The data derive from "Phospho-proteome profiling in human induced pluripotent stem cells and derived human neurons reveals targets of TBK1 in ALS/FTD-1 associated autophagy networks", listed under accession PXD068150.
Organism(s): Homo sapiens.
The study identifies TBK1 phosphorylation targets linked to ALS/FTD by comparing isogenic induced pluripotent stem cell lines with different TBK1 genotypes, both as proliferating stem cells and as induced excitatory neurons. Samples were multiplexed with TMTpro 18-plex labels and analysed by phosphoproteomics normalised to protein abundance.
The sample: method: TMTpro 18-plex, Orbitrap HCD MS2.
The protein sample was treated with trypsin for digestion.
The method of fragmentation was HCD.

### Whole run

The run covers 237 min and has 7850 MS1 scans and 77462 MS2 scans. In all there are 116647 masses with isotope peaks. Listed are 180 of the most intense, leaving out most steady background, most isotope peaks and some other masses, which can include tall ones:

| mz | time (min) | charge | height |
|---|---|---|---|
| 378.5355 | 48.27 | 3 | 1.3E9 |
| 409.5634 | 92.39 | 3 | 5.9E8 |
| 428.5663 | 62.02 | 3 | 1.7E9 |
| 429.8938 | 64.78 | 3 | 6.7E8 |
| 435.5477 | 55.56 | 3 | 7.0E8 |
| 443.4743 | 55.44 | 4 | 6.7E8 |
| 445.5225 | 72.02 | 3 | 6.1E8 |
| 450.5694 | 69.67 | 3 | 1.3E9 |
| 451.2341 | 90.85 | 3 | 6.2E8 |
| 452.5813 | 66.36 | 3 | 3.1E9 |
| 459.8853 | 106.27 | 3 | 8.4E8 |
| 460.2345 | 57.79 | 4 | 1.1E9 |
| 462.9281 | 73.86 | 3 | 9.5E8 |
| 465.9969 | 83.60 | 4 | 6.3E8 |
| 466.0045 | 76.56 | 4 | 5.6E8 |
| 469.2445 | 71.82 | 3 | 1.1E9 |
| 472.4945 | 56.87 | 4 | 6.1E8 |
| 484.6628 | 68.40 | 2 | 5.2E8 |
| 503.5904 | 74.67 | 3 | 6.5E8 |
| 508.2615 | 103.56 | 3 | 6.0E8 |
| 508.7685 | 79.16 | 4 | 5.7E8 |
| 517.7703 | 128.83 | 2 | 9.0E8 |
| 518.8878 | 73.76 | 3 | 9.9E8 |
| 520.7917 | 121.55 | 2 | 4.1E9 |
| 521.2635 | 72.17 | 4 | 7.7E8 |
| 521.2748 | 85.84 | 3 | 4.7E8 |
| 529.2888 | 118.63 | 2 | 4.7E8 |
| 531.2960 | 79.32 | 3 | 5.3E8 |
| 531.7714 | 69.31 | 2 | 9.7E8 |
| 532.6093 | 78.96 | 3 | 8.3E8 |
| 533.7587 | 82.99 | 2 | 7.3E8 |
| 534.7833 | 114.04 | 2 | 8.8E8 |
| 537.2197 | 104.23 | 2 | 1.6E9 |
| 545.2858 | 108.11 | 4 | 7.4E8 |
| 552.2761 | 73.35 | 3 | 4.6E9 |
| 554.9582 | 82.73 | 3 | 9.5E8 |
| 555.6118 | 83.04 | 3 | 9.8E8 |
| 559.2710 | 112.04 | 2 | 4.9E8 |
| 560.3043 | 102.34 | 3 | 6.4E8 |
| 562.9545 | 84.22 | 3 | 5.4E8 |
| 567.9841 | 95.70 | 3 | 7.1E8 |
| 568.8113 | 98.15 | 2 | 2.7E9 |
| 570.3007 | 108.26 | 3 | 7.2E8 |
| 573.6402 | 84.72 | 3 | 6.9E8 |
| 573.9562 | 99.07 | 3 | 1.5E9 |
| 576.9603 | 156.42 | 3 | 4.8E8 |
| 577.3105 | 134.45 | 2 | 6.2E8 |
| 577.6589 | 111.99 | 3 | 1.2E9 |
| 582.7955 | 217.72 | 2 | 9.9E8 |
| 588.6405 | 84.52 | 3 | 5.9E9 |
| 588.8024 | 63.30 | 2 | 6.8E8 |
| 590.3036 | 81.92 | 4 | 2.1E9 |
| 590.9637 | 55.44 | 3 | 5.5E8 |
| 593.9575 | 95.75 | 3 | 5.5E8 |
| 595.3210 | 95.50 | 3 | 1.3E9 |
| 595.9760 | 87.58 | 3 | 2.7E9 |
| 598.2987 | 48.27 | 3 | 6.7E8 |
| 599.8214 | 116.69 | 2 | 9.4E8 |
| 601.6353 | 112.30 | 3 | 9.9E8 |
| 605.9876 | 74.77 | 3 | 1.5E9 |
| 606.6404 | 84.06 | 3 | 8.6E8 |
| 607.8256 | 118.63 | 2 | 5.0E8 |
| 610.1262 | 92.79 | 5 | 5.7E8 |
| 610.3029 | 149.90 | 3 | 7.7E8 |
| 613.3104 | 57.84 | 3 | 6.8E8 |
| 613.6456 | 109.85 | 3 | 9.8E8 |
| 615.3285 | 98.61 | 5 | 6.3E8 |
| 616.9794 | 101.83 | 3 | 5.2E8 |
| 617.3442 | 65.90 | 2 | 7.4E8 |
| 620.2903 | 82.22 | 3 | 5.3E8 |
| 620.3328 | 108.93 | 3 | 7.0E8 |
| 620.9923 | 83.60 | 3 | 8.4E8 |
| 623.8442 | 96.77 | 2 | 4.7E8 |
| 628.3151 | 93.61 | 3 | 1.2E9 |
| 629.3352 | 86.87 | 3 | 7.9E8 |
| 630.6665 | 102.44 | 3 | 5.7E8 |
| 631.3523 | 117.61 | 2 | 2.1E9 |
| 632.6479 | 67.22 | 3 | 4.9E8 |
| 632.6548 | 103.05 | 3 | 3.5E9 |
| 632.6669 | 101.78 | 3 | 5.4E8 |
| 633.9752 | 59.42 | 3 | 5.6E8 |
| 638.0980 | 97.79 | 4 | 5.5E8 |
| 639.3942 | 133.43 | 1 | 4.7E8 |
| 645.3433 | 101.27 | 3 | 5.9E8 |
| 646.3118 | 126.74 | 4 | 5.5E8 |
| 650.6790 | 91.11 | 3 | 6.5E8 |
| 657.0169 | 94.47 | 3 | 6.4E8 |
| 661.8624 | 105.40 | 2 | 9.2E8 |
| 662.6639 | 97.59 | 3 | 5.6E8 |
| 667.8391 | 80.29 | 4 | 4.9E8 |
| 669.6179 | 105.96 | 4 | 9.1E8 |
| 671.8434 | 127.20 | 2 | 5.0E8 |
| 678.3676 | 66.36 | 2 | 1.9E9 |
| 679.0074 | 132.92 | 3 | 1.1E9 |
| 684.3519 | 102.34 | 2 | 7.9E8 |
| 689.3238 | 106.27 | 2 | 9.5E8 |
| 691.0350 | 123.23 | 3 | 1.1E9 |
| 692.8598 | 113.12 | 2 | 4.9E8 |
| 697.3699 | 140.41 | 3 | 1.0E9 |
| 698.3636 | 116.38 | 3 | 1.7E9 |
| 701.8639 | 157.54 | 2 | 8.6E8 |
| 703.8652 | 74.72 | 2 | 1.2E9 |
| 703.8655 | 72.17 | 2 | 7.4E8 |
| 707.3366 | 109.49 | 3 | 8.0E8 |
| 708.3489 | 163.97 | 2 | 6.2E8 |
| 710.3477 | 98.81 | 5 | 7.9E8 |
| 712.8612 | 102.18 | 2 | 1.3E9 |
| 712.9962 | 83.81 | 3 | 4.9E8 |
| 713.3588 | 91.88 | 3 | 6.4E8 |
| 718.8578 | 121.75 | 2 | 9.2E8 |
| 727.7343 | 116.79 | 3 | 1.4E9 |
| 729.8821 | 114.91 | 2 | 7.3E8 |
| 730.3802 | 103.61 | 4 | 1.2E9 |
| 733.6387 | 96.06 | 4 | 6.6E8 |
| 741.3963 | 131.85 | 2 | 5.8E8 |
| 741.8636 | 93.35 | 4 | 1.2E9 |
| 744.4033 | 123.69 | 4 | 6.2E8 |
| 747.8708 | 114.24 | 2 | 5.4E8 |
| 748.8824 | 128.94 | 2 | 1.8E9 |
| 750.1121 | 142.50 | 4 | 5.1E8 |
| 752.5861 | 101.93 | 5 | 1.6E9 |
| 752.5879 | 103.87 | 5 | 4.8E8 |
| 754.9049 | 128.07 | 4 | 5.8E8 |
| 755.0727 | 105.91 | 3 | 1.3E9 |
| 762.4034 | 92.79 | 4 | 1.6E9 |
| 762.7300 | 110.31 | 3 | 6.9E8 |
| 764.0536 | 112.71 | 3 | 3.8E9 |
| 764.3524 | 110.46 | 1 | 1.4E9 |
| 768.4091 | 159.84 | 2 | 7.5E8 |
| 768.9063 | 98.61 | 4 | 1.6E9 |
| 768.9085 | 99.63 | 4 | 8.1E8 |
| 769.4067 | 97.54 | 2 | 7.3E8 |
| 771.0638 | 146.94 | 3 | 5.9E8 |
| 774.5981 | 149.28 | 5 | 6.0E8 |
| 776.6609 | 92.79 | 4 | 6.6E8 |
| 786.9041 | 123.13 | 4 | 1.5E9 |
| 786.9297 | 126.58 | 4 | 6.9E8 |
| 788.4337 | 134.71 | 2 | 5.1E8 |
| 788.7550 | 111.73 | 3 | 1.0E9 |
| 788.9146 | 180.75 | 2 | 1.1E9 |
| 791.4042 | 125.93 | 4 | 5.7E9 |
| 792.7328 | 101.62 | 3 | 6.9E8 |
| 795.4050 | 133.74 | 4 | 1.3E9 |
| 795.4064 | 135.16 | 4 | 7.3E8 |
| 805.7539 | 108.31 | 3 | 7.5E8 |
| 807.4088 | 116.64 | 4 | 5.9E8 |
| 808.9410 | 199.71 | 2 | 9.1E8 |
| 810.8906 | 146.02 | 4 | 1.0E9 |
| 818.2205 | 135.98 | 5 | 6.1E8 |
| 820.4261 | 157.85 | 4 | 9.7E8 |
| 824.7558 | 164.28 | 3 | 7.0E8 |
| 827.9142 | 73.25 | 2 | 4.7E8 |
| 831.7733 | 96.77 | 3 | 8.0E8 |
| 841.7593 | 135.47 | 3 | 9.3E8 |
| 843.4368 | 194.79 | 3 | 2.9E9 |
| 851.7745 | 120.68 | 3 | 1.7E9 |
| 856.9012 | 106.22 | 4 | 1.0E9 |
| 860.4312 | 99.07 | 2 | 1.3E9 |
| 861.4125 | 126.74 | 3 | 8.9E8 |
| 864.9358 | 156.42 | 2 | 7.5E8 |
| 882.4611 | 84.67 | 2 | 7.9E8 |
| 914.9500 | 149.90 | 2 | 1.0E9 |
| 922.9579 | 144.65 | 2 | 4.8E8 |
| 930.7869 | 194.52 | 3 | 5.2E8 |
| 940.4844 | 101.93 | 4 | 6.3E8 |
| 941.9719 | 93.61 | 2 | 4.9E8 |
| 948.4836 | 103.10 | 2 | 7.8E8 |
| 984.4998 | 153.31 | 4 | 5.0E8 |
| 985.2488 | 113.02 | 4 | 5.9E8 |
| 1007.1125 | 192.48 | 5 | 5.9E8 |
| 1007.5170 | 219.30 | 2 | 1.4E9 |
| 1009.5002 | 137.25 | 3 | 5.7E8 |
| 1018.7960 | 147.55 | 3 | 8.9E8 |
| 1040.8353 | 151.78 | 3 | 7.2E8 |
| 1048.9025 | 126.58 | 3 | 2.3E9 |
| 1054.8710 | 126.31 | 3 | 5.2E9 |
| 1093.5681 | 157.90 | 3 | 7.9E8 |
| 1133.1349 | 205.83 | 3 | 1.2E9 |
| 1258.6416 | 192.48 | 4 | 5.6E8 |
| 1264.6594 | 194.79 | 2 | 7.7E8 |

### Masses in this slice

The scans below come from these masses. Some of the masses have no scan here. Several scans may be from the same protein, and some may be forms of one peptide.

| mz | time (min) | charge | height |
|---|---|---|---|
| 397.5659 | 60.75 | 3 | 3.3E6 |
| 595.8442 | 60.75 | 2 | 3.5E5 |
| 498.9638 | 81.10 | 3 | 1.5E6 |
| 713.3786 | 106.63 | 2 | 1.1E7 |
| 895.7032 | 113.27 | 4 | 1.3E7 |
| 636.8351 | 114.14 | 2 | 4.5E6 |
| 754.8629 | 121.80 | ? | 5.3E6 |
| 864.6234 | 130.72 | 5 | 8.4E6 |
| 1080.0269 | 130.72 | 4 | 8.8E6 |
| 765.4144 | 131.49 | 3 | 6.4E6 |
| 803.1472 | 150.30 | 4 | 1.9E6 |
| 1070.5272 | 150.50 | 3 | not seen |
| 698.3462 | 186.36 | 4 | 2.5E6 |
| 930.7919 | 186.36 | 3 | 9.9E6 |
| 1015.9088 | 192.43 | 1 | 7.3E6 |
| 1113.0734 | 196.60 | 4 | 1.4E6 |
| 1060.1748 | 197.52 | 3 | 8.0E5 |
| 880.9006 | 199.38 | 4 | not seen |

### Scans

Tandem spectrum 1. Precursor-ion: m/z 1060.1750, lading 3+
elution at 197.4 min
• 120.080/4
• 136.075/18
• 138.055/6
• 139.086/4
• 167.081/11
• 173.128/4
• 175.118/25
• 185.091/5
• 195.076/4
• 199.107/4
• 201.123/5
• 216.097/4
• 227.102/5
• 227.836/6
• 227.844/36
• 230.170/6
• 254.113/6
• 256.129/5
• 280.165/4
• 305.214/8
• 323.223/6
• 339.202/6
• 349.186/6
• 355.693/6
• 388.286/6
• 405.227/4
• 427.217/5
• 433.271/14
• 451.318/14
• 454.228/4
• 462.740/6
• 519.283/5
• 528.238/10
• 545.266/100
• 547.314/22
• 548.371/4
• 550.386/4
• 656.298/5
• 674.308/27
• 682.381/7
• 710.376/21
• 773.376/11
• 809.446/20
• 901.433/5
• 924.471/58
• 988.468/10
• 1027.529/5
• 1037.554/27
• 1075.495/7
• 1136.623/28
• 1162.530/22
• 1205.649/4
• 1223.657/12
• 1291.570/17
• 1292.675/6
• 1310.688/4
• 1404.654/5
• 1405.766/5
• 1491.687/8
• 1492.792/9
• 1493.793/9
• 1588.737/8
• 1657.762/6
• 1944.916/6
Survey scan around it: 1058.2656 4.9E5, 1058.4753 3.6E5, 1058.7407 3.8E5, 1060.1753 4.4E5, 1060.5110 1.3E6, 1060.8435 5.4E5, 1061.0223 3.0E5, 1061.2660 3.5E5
Putative IDs:
#1 [+304.2071]-QNYVDLVSSLS[+79.9663]PSLESSSQVEPGTDR, probability 0.98
From: Enoyl-CoA delta isomerase 2 (ECI2, O75521)
Peak labels: 136.08 -> immonium Y; 167.08 -> int PS-H2O; 173.13 -> int SL-CO; 175.12 -> y1; 185.09 -> int PS; 199.11 -> int EP-CO; 201.12 -> int SL; 216.10 -> y4-NH3++; 227.10 -> int EP; 256.13 -> int PGT; 305.21 -> intact tag; 427.22 -> int PSLE; 433.27 -> b1; 454.23 -> int QVEP; 528.24 -> y5-NH3; 545.27 -> y5; 547.31 -> b2; 656.30 -> y6-H2O; 674.31 -> y6; 682.38 -> a3; 710.38 -> b3; 773.38 -> y7; 809.45 -> b4; 901.43 -> y8; 924.47 -> b5; 988.47 -> y9; 1037.55 -> b6; 1075.50 -> y10; 1136.62 -> b7; 1162.53 -> y11; 1205.65 -> b8-H2O; 1223.66 -> b8; 1291.57 -> y12; 1292.68 -> b9-H2O; 1310.69 -> b9; 1404.65 -> y13; 1405.77 -> b10-H2O; 1491.69 -> y14; 1492.79 -> b11-H3PO4; 1493.79 -> b11-H3PO4 13C; 1588.74 -> y15; 1657.76 -> y16-H3PO4; 1944.92 -> y19-H3PO4

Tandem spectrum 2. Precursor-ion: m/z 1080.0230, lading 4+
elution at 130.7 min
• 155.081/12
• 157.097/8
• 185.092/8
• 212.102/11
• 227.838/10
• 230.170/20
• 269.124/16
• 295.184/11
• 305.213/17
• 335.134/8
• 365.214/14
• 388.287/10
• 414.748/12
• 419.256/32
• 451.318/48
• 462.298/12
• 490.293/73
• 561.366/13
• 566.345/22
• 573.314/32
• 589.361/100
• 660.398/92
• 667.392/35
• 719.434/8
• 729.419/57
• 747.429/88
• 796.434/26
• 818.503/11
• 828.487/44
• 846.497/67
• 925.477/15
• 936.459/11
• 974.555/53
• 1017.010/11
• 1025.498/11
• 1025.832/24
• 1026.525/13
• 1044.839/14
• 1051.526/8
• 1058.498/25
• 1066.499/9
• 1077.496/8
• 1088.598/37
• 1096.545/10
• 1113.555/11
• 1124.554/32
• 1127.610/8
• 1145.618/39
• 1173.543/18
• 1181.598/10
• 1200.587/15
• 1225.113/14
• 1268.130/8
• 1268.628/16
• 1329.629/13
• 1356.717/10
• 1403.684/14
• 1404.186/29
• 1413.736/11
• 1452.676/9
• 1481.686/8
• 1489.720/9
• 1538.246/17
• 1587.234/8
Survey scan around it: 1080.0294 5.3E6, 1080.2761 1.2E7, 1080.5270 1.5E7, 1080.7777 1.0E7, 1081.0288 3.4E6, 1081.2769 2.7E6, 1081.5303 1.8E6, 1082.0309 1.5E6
Putative IDs:
#1 [+304.2071]-NAVASVQNGPGGGPSSSSIGSASK[+304.2071]S[+79.9663]DESSTEETDK[+304.2071], probability 0.45
#2 [+304.2071]-NAVASVQNGPGGGPSSSSIGSAS[+79.9663]K[+304.2071]SDESSTEETDK[+304.2071], probability 0.45
#3 [+304.2071]-NAVASVQNGPGGGPSSSSIGS[+79.9663]ASK[+304.2071]SDESSTEETDK[+304.2071], probability 0.10
From: THO complex subunit 2 (THOC2, Q8NI27)
Peak labels for the first candidate: 155.08 -> int GP; 157.10 -> int PS-CO; 185.09 -> int PS; 212.10 -> int GPG; 269.12 -> int NGP; 305.21 -> intact tag; 419.26 -> b1; 451.32 -> y1; 462.30 -> a2; 490.29 -> b2; 561.37 -> a3; 566.35 -> y2; 589.36 -> b3; 660.40 -> b4; 667.39 -> y3; 719.43 -> a5; 729.42 -> b5-H2O; 747.43 -> b5; 796.43 -> y4; 818.50 -> a6; 828.49 -> b6-H2O; 846.50 -> b6; 925.48 -> y5; 974.56 -> b7; 1017.01 -> y13-H3PO4++; 1026.53 -> y6; 1088.60 -> b8; 1113.56 -> y7; 1124.55 -> y16-H3PO4++; 1127.61 -> b9-H2O; 1145.62 -> b9; 1173.54 -> y16++; 1200.59 -> y8; 1268.13 -> y19-H3PO4++; 1268.63 -> y19-H3PO4++ 13C; 1329.63 -> y9; 1356.72 -> b12; 1403.68 -> y22-H3PO4++; 1404.19 -> y22-H3PO4++ 13C; 1413.74 -> b13; 1452.68 -> y22++

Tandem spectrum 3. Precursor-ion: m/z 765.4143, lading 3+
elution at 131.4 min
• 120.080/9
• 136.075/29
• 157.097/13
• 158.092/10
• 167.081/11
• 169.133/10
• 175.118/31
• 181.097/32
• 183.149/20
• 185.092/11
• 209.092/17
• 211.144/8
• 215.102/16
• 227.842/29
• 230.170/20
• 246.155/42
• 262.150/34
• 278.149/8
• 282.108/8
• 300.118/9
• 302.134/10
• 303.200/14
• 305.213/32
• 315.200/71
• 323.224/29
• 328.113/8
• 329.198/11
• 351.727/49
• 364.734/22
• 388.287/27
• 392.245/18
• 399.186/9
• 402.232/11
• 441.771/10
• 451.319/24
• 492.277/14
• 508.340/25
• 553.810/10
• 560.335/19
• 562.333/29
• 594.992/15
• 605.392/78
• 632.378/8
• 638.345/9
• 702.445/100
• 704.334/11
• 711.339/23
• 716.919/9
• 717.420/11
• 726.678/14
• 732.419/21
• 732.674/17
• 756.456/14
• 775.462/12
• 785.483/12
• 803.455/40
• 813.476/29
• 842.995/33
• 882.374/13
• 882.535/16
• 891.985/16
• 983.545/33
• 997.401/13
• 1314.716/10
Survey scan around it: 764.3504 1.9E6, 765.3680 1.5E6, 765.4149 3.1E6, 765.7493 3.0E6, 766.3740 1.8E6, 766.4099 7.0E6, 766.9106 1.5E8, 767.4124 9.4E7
Putative IDs: no reliable match

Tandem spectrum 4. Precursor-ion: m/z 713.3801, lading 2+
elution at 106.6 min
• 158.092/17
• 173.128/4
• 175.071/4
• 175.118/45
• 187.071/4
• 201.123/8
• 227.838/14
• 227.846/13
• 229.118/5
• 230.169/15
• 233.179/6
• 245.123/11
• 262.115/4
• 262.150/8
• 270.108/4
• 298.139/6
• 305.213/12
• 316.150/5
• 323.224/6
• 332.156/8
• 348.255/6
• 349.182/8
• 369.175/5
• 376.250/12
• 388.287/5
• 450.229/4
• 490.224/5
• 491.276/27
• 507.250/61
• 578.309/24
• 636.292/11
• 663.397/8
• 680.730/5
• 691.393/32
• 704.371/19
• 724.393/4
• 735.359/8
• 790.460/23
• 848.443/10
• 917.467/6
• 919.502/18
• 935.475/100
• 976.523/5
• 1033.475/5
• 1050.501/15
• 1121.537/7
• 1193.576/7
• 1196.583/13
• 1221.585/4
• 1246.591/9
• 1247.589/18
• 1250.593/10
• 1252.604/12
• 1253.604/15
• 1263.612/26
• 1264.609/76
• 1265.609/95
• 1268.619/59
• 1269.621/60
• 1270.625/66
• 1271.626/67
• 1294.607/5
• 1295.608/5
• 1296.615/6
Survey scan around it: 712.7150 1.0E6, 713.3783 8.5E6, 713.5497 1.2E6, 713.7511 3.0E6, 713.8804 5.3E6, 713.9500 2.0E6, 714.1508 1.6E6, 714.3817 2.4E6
Putative IDs:
#1 [+304.2071]-ADSLVEGTSSR, probability 0.99
From: Cap-specific mRNA (nucleoside-2'-O-)-methyltransferase 1 (CMTR1, Q8N1G2)
Peak labels: 158.09 -> y1-NH3; 173.13 -> int SL-CO; 175.07 -> int SS; 175.12 -> y1; 187.07 -> int EG; 201.12 -> int SL; 229.12 -> int VE; 245.12 -> y2-NH3; 262.15 -> y2; 298.14 -> int DSL-H2O; 305.21 -> intact tag; 316.15 -> int DSL; 332.16 -> y3-NH3; 348.26 -> a1; 349.18 -> y3; 376.25 -> b1; 450.23 -> y4; 490.22 -> y5-NH3; 491.28 -> b2; 507.25 -> y5; 578.31 -> b3; 636.29 -> y6; 663.40 -> a4; 691.39 -> b4; 704.37 -> precursor-H2O++; 735.36 -> y7; 790.46 -> b5; 848.44 -> y8; 917.47 -> y9-H2O; 919.50 -> b6; 935.48 -> y9; 976.52 -> b7; 1033.48 -> y10-NH3; 1050.50 -> y10

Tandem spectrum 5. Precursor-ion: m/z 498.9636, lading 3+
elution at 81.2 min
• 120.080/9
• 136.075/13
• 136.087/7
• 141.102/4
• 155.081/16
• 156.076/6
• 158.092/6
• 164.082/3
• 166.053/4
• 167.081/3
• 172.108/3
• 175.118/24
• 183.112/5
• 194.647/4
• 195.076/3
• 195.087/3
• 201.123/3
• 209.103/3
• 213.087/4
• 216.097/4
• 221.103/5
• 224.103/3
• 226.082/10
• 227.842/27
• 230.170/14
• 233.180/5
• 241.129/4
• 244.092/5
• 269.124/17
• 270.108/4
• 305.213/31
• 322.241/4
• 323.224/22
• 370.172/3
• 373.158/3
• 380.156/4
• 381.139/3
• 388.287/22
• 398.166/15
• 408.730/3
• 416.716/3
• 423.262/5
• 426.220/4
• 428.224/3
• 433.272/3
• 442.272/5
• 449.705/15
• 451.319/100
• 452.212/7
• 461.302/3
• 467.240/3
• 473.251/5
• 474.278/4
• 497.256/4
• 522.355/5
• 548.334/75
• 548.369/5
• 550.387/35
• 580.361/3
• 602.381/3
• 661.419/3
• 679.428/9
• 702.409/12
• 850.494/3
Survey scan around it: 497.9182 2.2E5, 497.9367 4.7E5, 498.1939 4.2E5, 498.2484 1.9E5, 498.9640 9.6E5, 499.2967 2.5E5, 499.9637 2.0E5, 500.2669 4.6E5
Putative IDs:
#1 K[+304.2071]DPGNEVK[+304.2071], probability 0.85
#2 other, probability 0.15
From: Enoyl-CoA delta isomerase 2 (ECI2, O75521)
Peak labels: 269.12 -> int PGN; 270.11 -> int DPG; 305.21 -> intact tag; 398.17 -> int PGNE; 408.73 -> b5++; 451.32 -> y1; 473.25 -> b6++; 474.28 -> y6++; 548.33 -> b2; 550.39 -> y2; 661.42 -> y3-H2O; 679.43 -> y3; 702.41 -> b4; 850.49 -> y5

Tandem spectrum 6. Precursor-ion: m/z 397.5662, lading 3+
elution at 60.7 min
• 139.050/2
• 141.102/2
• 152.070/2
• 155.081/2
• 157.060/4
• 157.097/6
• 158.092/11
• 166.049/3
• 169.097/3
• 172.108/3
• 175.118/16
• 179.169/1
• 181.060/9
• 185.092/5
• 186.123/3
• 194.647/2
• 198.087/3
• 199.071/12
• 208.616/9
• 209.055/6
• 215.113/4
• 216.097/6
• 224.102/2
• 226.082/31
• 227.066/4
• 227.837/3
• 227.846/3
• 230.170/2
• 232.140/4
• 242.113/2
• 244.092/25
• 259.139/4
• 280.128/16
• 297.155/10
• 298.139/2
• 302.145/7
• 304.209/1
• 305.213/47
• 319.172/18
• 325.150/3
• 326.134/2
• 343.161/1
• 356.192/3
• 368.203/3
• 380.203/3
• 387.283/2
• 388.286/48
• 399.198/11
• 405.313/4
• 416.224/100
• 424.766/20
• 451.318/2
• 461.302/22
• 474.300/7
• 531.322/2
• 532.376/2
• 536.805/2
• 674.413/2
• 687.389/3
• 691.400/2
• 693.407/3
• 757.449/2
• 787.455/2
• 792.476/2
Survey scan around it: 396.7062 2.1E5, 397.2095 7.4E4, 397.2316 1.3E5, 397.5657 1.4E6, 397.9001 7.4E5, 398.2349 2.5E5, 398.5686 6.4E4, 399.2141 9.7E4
Putative IDs:
#1 ENVK[+304.2071]PSGR, probability 0.99
From: THO complex subunit 2 (THOC2, Q8NI27)
Peak labels: 157.10 -> int PS-CO; 158.09 -> y1-NH3; 175.12 -> y1; 185.09 -> int PS; 208.62 -> y4++; 215.11 -> y2-NH3; 216.10 -> a2; 224.10 -> int PSG-H2O; 226.08 -> b2-H2O; 227.07 -> b2-NH3; 232.14 -> y2; 242.11 -> int PSG; 244.09 -> b2; 302.15 -> y3-NH3; 305.21 -> intact tag; 319.17 -> y3; 325.15 -> b3-H2O; 326.13 -> b3-NH3; 343.16 -> b3; 399.20 -> y4-NH3; 416.22 -> y4; 424.77 -> y5++; 474.30 -> y6++; 531.32 -> y7++; 532.38 -> int VK[+304.2071]; 674.41 -> int K[+304.2071]PSG; 757.45 -> b4-H2O

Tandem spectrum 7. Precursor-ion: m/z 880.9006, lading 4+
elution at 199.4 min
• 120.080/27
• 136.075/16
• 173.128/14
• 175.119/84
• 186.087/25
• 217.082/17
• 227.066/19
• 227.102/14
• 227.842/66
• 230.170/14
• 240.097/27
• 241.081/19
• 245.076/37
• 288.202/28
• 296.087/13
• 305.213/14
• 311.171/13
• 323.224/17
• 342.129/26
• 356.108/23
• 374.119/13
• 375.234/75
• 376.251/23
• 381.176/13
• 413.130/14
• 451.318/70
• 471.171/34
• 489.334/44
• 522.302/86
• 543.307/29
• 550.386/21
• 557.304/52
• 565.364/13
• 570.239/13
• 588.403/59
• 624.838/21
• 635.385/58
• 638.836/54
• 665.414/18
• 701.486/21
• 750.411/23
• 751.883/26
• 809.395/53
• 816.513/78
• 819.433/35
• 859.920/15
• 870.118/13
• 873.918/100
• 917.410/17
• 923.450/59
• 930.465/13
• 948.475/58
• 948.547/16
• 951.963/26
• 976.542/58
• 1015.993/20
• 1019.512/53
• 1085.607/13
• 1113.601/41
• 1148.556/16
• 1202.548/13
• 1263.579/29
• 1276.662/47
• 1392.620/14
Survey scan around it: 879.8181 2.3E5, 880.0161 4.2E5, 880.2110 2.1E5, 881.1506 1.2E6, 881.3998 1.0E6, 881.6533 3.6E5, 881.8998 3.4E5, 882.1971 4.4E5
Putative IDs:
#1 [+304.2071]-ALVLDC[+57.0215]HYPEDEVGQEDEAES[+79.9663]DIFSIR, probability 0.99
From: Complement component 1 Q subcomponent-binding protein, mitochondrial (C1QBP, Q07021)
Peak labels: 120.08 -> immonium F; 136.08 -> immonium Y; 175.12 -> y1; 186.09 -> int GQ; 217.08 -> int ED-CO; 227.07 -> int ED-H2O; 227.10 -> int PE; 245.08 -> int ED; 288.20 -> y2; 305.21 -> intact tag; 342.13 -> int PED; 356.11 -> int EDE-H2O; 374.12 -> int EDE; 375.23 -> y3; 376.25 -> b1; 471.17 -> int PEDE; 489.33 -> b2; 522.30 -> y4; 557.30 -> b7++; 570.24 -> int PEDEV; 588.40 -> b3; 635.39 -> y5; 638.84 -> b8++; 701.49 -> b4; 750.41 -> y6; 751.88 -> b10++; 809.40 -> b11++; 816.51 -> b5; 819.43 -> y7-H3PO4; 873.92 -> b12++; 917.41 -> y7; 923.45 -> b13++; 948.48 -> y8-H3PO4; 948.55 -> a6; 951.96 -> b14++; 976.54 -> b6; 1015.99 -> b15++; 1019.51 -> y9-H3PO4; 1085.61 -> a7; 1113.60 -> b7; 1148.56 -> y10-H3PO4; 1202.55 -> b18++; 1263.58 -> y11-H3PO4; 1276.66 -> b8; 1392.62 -> y12-H3PO4

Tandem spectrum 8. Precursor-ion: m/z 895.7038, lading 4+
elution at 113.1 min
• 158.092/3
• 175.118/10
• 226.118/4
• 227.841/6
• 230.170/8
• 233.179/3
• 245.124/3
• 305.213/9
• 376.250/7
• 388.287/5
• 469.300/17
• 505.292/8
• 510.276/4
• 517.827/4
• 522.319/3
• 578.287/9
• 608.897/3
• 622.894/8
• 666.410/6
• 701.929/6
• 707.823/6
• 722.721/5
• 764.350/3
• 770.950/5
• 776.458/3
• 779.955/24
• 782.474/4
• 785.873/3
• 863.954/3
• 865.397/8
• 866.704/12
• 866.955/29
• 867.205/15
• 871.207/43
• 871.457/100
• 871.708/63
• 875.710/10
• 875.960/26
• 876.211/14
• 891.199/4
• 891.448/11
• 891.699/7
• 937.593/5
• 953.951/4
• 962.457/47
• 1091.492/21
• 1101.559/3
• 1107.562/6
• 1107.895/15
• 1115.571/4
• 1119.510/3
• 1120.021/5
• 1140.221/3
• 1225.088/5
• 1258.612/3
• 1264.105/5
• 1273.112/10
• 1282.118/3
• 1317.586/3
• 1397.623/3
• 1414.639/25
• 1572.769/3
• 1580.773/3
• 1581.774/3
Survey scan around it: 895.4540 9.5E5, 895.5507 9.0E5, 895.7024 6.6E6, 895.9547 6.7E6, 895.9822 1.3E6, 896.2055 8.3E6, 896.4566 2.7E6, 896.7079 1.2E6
Putative IDs:
#1 [+304.2071]-AEK[+304.2071]PPLSASS[+79.9663]PQQRPPEPETGESAGTSR, probability 0.85
#2 [+304.2071]-AEK[+304.2071]PPLSAS[+79.9663]SPQQRPPEPETGESAGTSR, probability 0.10
From: TSC22 domain family protein 4 (TSC22D4, Q9Y3Q8)
Peak labels for the first candidate: 158.09 -> y1-NH3; 175.12 -> y1; 226.12 -> int PQ; 245.12 -> y2-NH3; 305.21 -> intact tag; 376.25 -> b1; 469.30 -> b3++; 505.29 -> b2; 510.28 -> int PQQR; 517.83 -> b4++; 578.29 -> y6; 622.89 -> b6++; 666.41 -> b7++; 701.93 -> b8++; 707.82 -> y14++; 722.72 -> b14+++; 764.35 -> y8; 779.96 -> b10-H3PO4++; 785.87 -> y15++; 865.40 -> y9; 871.21 -> precursor-H3PO4++++; 871.46 -> precursor-H3PO4++++ 13C; 871.71 -> precursor-H3PO4++++ 13C2; 891.20 -> precursor-H2O++++; 891.45 -> precursor-NH3++++; 891.70 -> precursor-NH3++++ 13C; 937.59 -> b3; 953.95 -> y18-NH3++; 962.46 -> y18++; 1091.49 -> y11; 1119.51 -> y22-H3PO4++; 1120.02 -> y22-H3PO4++ 13C; 1273.11 -> y25-H3PO4++; 1317.59 -> y13; 1397.62 -> y14-NH3; 1414.64 -> y14

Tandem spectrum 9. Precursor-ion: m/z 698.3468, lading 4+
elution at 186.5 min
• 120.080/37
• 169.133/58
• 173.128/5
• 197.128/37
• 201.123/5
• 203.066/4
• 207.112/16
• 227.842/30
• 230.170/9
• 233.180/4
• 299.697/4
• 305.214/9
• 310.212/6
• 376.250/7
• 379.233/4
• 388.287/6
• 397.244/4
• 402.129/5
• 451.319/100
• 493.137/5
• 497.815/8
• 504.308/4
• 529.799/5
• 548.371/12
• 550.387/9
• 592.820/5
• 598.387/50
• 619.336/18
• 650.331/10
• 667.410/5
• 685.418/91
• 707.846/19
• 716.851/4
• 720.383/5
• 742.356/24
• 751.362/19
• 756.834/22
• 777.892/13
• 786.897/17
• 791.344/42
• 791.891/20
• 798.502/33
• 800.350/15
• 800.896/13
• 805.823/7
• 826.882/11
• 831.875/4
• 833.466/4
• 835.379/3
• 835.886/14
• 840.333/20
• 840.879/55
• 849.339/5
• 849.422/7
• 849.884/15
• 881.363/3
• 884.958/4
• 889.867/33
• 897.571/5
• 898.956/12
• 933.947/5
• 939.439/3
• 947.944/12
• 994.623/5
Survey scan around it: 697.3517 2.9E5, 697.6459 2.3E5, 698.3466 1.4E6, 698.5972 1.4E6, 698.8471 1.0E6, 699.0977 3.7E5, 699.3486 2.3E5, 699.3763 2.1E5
Putative IDs:
#1 [+304.2071]-AQDTIS[+79.9663]RGS[+79.9663]DDSVPVISFK[+304.2071], probability 0.95
From: Ribosomal protein S6 kinase delta-1 (RPS6KC1, Q96S38)
Peak labels: 120.08 -> immonium F; 169.13 -> int VP-CO; 173.13 -> int IS-CO; 197.13 -> int VP; 201.12 -> int IS; 203.07 -> int DS; 299.70 -> y2++; 305.21 -> intact tag; 310.21 -> int PVI; 376.25 -> b1; 397.24 -> int PVIS; 451.32 -> y1; 497.82 -> y6++; 504.31 -> b2; 529.80 -> b7-H3PO4++; 598.39 -> y2; 619.34 -> b3; 667.41 -> y3-H2O; 685.42 -> y3; 720.38 -> b4; 756.83 -> b11-H3PO4++; 798.50 -> y4; 800.35 -> b12-H3PO4++; 805.82 -> b11++; 833.47 -> b5; 840.33 -> b12-H2O++; 849.34 -> b12++; 849.88 -> b13-H3PO4++; 889.87 -> b13-H2O++; 897.57 -> y5; 947.94 -> b15-H3PO4++; 994.62 -> y6

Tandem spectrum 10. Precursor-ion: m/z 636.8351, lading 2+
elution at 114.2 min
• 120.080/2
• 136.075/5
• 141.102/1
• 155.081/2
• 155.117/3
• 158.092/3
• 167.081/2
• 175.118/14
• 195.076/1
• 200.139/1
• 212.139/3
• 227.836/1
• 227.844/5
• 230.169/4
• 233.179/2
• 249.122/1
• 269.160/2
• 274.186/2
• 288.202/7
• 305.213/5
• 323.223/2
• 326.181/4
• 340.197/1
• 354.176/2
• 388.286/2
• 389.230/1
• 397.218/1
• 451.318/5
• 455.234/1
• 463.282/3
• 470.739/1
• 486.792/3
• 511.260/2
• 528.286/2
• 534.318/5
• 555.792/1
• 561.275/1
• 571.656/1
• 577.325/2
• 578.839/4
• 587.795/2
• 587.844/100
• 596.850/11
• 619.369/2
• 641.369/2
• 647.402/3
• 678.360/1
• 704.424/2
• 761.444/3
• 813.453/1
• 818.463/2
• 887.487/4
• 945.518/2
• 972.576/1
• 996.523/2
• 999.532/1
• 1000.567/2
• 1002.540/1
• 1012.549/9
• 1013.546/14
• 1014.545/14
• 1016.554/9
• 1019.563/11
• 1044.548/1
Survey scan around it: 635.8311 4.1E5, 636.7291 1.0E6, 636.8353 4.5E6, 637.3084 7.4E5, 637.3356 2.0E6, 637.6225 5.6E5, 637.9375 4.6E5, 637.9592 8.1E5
Putative IDs:
#1 [+304.2071]-GTALGGGS[+79.9663]IR, probability 0.98
From: WAS/WASL-interacting protein family member 1 (WIPF1, O43516)
Peak labels: 158.09 -> y1-NH3; 175.12 -> y1; 288.20 -> y2; 305.21 -> intact tag; 463.28 -> b2; 528.29 -> y6-H3PO4; 534.32 -> b3; 587.84 -> precursor-H3PO4++; 641.37 -> y7-H3PO4; 647.40 -> b4; 704.42 -> b5; 761.44 -> b6; 813.45 -> y9-H3PO4; 818.46 -> b7; 887.49 -> b8-H3PO4; 1000.57 -> b9-H3PO4

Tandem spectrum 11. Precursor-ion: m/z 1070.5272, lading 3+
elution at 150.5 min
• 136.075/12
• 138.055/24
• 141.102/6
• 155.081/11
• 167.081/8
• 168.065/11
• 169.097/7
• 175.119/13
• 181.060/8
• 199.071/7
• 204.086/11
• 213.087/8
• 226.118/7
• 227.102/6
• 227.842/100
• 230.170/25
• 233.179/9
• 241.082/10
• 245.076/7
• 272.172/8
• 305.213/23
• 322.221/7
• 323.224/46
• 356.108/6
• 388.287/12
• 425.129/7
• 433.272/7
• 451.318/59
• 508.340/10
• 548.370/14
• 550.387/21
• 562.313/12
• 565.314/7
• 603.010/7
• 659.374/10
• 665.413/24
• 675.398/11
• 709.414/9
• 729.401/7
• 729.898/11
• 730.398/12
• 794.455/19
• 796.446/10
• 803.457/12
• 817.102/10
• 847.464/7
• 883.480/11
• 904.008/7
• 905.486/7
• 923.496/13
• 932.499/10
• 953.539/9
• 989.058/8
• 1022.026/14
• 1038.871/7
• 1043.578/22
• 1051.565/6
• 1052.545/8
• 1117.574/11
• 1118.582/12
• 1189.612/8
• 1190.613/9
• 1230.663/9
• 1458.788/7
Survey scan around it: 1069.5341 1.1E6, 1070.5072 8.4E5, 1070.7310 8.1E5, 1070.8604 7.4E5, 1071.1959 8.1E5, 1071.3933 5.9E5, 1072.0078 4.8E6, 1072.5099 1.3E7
Putative IDs:
#1 [+304.2071]-QEIQEGQINIAM[+15.9949]ASASS[+79.9663]PASSGGSGK[+304.2071], probability 0.60
#2 [+304.2071]-QEIQEGQINIAM[+15.9949]AS[+79.9663]ASSPASSGGSGK[+304.2071], probability 0.20
#3 [+304.2071]-QEIQEGQINIAM[+15.9949]ASAS[+79.9663]SPASSGGSGK[+304.2071], probability 0.20
From: BRCA1-associated protein (BRAP, Q7Z569)
Peak labels for the first candidate: 305.21 -> intact tag; 433.27 -> b1; 451.32 -> y1; 508.34 -> y2; 562.31 -> b2; 675.40 -> b3; 709.41 -> y5; 796.45 -> y6; 803.46 -> b4; 883.48 -> y7; 932.50 -> b5; 1051.57 -> y9; 1117.57 -> b7; 1118.58 -> b7 13C; 1230.66 -> b8

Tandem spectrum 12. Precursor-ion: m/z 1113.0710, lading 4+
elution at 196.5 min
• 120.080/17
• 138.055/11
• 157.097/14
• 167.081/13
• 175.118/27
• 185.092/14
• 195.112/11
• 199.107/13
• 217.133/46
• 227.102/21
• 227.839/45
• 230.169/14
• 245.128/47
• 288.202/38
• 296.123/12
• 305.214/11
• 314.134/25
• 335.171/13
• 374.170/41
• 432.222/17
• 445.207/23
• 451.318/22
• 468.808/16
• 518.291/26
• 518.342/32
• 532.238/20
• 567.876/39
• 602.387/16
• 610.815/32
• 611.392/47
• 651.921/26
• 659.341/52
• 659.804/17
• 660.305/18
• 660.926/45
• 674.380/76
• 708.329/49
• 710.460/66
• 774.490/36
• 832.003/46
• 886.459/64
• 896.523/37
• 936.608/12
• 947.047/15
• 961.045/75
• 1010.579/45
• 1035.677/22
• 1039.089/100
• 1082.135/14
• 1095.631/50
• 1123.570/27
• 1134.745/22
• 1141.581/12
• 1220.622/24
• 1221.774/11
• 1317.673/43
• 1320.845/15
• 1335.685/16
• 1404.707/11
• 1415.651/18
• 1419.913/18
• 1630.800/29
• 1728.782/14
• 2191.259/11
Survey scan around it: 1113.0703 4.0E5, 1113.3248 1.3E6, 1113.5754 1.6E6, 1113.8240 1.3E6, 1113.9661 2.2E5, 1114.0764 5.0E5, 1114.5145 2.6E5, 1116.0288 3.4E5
Putative IDs:
#1 [+304.2071]-AK[+304.2071]QVVSVVQDEEVGLPFEASPESPPPAS[+79.9663]PDGVTEIR, probability 0.99
From: Protein Niban 2 (NIBAN2, Q96TA1)
Peak labels: 120.08 -> immonium F; 157.10 -> int VG; 167.08 -> int SP-H2O; 175.12 -> y1; 185.09 -> int SP; 195.11 -> int PP; 199.11 -> int PE-CO; 217.13 -> int PF-CO; 227.10 -> int PE; 245.13 -> int PF; 288.20 -> y2; 296.12 -> int SPE-H2O; 305.21 -> intact tag; 314.13 -> int SPE; 374.17 -> int PFE; 445.21 -> int PFEA; 468.81 -> b3++; 518.29 -> y4; 518.34 -> b4++; 532.24 -> int PFEAS; 567.88 -> b5++; 602.39 -> b6-H2O++; 610.82 -> y12-H3PO4++; 611.39 -> b6++; 651.92 -> b7-H2O++; 659.34 -> y13-H3PO4++; 659.80 -> y12++; 660.31 -> y12++ 13C; 660.93 -> b7++; 674.38 -> y6; 708.33 -> y13++; 710.46 -> b8++; 774.49 -> b9++; 832.00 -> b10++; 886.46 -> y8; 896.52 -> b11++; 936.61 -> b3; 961.05 -> b12++; 1010.58 -> b13++; 1035.68 -> b4; 1039.09 -> b14++; 1095.63 -> b15++; 1123.57 -> y11-H3PO4; 1134.75 -> b5; 1220.62 -> y12-H3PO4; 1221.77 -> b6; 1317.67 -> y13-H3PO4; 1320.85 -> b7; 1404.71 -> y14-H3PO4; 1415.65 -> y13; 1419.91 -> b8; 1630.80 -> y16-H3PO4; 1728.78 -> y16

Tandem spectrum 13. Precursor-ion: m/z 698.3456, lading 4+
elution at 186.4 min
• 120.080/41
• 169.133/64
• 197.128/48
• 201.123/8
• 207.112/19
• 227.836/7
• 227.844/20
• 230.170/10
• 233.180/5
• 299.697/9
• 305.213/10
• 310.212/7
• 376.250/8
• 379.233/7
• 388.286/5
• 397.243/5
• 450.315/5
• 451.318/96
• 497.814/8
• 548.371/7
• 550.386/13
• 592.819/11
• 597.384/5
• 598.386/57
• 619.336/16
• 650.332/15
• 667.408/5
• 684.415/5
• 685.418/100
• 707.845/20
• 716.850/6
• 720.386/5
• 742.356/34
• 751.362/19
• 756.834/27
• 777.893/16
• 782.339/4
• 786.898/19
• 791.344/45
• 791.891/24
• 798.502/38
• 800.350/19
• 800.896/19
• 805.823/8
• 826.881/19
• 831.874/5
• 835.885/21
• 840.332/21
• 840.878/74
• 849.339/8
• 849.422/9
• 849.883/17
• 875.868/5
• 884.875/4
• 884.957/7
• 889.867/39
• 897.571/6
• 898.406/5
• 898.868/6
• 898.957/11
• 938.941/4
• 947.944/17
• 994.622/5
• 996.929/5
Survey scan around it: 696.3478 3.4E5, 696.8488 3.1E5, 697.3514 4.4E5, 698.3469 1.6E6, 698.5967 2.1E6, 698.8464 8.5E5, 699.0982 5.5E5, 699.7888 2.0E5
The same precursor as scan 9 and at about the same time. Recurring here: that scan's y1, y2, y2++, y3, y4, y5, y6 and y6++.
Putative IDs:
#1 [+304.2071]-AQDTIS[+79.9663]RGS[+79.9663]DDSVPVISFK[+304.2071], probability 0.75
#2 [+304.2071]-AQDT[+79.9663]IS[+79.9663]RGSDDSVPVISFK[+304.2071], probability 0.10
#3 [+304.2071]-AQDT[+79.9663]ISRGS[+79.9663]DDSVPVISFK[+304.2071], probability 0.10
From: Ribosomal protein S6 kinase delta-1 (RPS6KC1, Q96S38)
Peak labels for the first candidate: 120.08 -> immonium F; 169.13 -> int VP-CO; 197.13 -> int VP; 201.12 -> int IS; 299.70 -> y2++; 305.21 -> intact tag; 310.21 -> int PVI; 376.25 -> b1; 397.24 -> int PVIS; 451.32 -> y1; 497.81 -> y6++; 598.39 -> y2; 619.34 -> b3; 667.41 -> y3-H2O; 685.42 -> y3; 720.39 -> b4; 756.83 -> b11-H3PO4++; 798.50 -> y4; 800.35 -> b12-H3PO4++; 805.82 -> b11++; 840.33 -> b12-H2O++; 849.34 -> b12++; 849.88 -> b13-H3PO4++; 889.87 -> b13-H2O++; 897.57 -> y5; 898.41 -> b14-H3PO4++; 898.87 -> b13++; 947.94 -> b15-H3PO4++; 994.62 -> y6; 996.93 -> b15++

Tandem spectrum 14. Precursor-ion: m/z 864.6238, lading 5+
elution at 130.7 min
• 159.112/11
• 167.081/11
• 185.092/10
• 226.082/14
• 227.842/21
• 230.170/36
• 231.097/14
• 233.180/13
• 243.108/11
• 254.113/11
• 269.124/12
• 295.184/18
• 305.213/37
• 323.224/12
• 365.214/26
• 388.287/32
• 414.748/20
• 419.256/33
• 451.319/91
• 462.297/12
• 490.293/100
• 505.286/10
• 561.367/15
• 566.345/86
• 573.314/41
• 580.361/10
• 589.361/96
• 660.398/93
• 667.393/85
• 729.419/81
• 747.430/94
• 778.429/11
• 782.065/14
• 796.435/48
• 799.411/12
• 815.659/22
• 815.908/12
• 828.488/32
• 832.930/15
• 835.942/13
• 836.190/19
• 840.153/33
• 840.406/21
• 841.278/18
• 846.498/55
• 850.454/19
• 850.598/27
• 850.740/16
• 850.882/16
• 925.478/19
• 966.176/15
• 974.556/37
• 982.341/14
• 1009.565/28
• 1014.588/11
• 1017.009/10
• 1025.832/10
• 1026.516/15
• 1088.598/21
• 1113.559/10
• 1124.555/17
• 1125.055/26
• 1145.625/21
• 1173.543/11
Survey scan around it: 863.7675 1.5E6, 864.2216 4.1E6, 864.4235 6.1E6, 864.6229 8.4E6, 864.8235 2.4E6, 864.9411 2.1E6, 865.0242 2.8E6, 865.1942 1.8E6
Putative IDs:
#1 [+304.2071]-NAVASVQNGPGGGPSSSSIGSASK[+304.2071]SDES[+79.9663]STEETDK[+304.2071] isolated at M+2, probability 0.50
#2 [+304.2071]-NAVASVQNGPGGGPSSSSIGSASK[+304.2071]S[+79.9663]DESSTEETDK[+304.2071] isolated at M+2, probability 0.20
#3 [+304.2071]-NAVASVQNGPGGGPSSSSIGSAS[+79.9663]K[+304.2071]SDESSTEETDK[+304.2071] isolated at M+2, probability 0.20
#4 [+304.2071]-NAVASVQNGPGGGPSSSSIGSASK[+304.2071]SDESS[+79.9663]TEETDK[+304.2071] isolated at M+2, probability 0.05
From: THO complex subunit 2 (THOC2, Q8NI27)
Peak labels for the first candidate: 167.08 -> int PS-H2O; 185.09 -> int PS; 231.10 -> int TE; 243.11 -> int QN; 269.12 -> int NGP; 305.21 -> intact tag; 419.26 -> b1; 451.32 -> y1; 462.30 -> a2; 490.29 -> b2; 561.37 -> a3; 566.35 -> y2; 589.36 -> b3; 660.40 -> b4; 667.39 -> y3; 729.42 -> b5-H2O; 747.43 -> b5; 778.43 -> y4-H2O; 796.44 -> y4; 828.49 -> b6-H2O; 846.50 -> b6; 925.48 -> y5; 974.56 -> b7; 1017.01 -> y13-H3PO4++; 1026.52 -> y6; 1088.60 -> b8; 1113.56 -> y7; 1124.56 -> y16-H3PO4++; 1125.06 -> y16-H3PO4++ 13C; 1145.63 -> b9; 1173.54 -> y16++

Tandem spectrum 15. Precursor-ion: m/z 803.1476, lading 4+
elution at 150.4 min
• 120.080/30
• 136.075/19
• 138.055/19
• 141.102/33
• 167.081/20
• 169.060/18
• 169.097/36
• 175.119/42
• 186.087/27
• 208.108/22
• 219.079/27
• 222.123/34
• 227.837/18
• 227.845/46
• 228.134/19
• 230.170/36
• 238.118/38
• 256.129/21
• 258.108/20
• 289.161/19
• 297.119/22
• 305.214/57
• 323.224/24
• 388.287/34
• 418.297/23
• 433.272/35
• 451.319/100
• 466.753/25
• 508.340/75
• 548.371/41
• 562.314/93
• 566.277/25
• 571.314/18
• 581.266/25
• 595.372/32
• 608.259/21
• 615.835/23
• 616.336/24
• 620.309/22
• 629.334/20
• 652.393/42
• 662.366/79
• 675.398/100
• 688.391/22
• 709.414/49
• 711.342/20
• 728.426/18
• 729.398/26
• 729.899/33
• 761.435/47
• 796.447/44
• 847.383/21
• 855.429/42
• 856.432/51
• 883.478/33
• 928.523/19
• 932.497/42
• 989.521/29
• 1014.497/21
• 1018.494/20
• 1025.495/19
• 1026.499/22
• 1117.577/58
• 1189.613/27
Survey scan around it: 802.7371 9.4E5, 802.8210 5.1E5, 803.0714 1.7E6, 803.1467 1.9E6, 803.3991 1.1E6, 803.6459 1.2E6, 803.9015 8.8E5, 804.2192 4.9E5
Putative IDs:
#1 [+304.2071]-QEIQEGQINIAM[+15.9949]ASASS[+79.9663]PASSGGSGK[+304.2071], probability 0.60
#2 [+304.2071]-QEIQEGQINIAM[+15.9949]AS[+79.9663]ASSPASSGGSGK[+304.2071], probability 0.20
#3 [+304.2071]-QEIQEGQINIAM[+15.9949]ASAS[+79.9663]SPASSGGSGK[+304.2071], probability 0.20
From: BRCA1-associated protein (BRAP, Q7Z569)
Peak labels for the first candidate: 238.12 -> int PAS-H2O; 256.13 -> int PAS; 305.21 -> intact tag; 433.27 -> b1; 451.32 -> y1; 508.34 -> y2; 562.31 -> b2; 595.37 -> y3; 652.39 -> y4; 675.40 -> b3; 709.41 -> y5; 796.45 -> y6; 883.48 -> y7; 932.50 -> b5; 989.52 -> b6; 1117.58 -> b7

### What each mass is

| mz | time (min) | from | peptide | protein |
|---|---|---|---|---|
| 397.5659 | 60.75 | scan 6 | ENVK[+304.2071]PSGR | THOC2 |
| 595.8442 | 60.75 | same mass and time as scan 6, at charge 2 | ENVK[+304.2071]PSGR | THOC2 |
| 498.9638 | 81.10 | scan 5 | K[+304.2071]DPGNEVK[+304.2071] | ECI2 |
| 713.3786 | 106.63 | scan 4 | [+304.2071]-ADSLVEGTSSR | CMTR1 |
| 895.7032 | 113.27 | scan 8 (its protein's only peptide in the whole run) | [+304.2071]-AEK[+304.2071]PPLSASS[+79.9663]PQQRPPEPETGESAGTSR (site uncertain) | TSC22D4 (rests on one peptide) |
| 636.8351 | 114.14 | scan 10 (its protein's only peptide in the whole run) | [+304.2071]-GTALGGGS[+79.9663]IR | WIPF1 (rests on one peptide) |
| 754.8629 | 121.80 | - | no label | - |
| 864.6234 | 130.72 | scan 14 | [+304.2071]-NAVASVQNGPGGGPSSSSIGSASK[+304.2071]SDES[+79.9663]STEETDK[+304.2071] isolated at M+2 (site uncertain) | THOC2 |
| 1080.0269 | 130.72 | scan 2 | [+304.2071]-NAVASVQNGPGGGPSSSSIGSASK[+304.2071]S[+79.9663]DESSTEETDK[+304.2071] (site uncertain) | THOC2 |
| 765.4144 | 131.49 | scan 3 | no label | - |
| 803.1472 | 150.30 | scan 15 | [+304.2071]-QEIQEGQINIAM[+15.9949]ASASS[+79.9663]PASSGGSGK[+304.2071] (site uncertain) | BRAP |
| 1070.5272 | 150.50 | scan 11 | [+304.2071]-QEIQEGQINIAM[+15.9949]ASASS[+79.9663]PASSGGSGK[+304.2071] (site uncertain) | BRAP |
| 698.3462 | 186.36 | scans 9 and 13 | [+304.2071]-AQDTIS[+79.9663]RGS[+79.9663]DDSVPVISFK[+304.2071] | RPS6KC1 |
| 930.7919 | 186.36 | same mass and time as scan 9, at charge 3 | [+304.2071]-AQDTIS[+79.9663]RGS[+79.9663]DDSVPVISFK[+304.2071] | RPS6KC1 |
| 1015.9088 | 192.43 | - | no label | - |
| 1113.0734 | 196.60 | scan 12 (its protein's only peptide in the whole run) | [+304.2071]-AK[+304.2071]QVVSVVQDEEVGLPFEASPESPPPAS[+79.9663]PDGVTEIR | NIBAN2 (rests on one peptide) |
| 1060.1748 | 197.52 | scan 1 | [+304.2071]-QNYVDLVSSLS[+79.9663]PSLESSSQVEPGTDR | ECI2 |
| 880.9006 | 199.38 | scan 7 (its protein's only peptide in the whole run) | [+304.2071]-ALVLDC[+57.0215]HYPEDEVGQEDEAES[+79.9663]DIFSIR | C1QBP (rests on one peptide) |

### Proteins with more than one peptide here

- Scans 1 and 5: 2 peptides of Enoyl-CoA delta isomerase 2 (ECI2, O75521). These scans cover residues 55-62 and 109-134 of its 394 residues.
- Scans 2, 6 and 14: 2 peptides of THO complex subunit 2 (THOC2, Q8NI27). These scans cover residues 559-566 and 1195-1229 of its 1593 residues.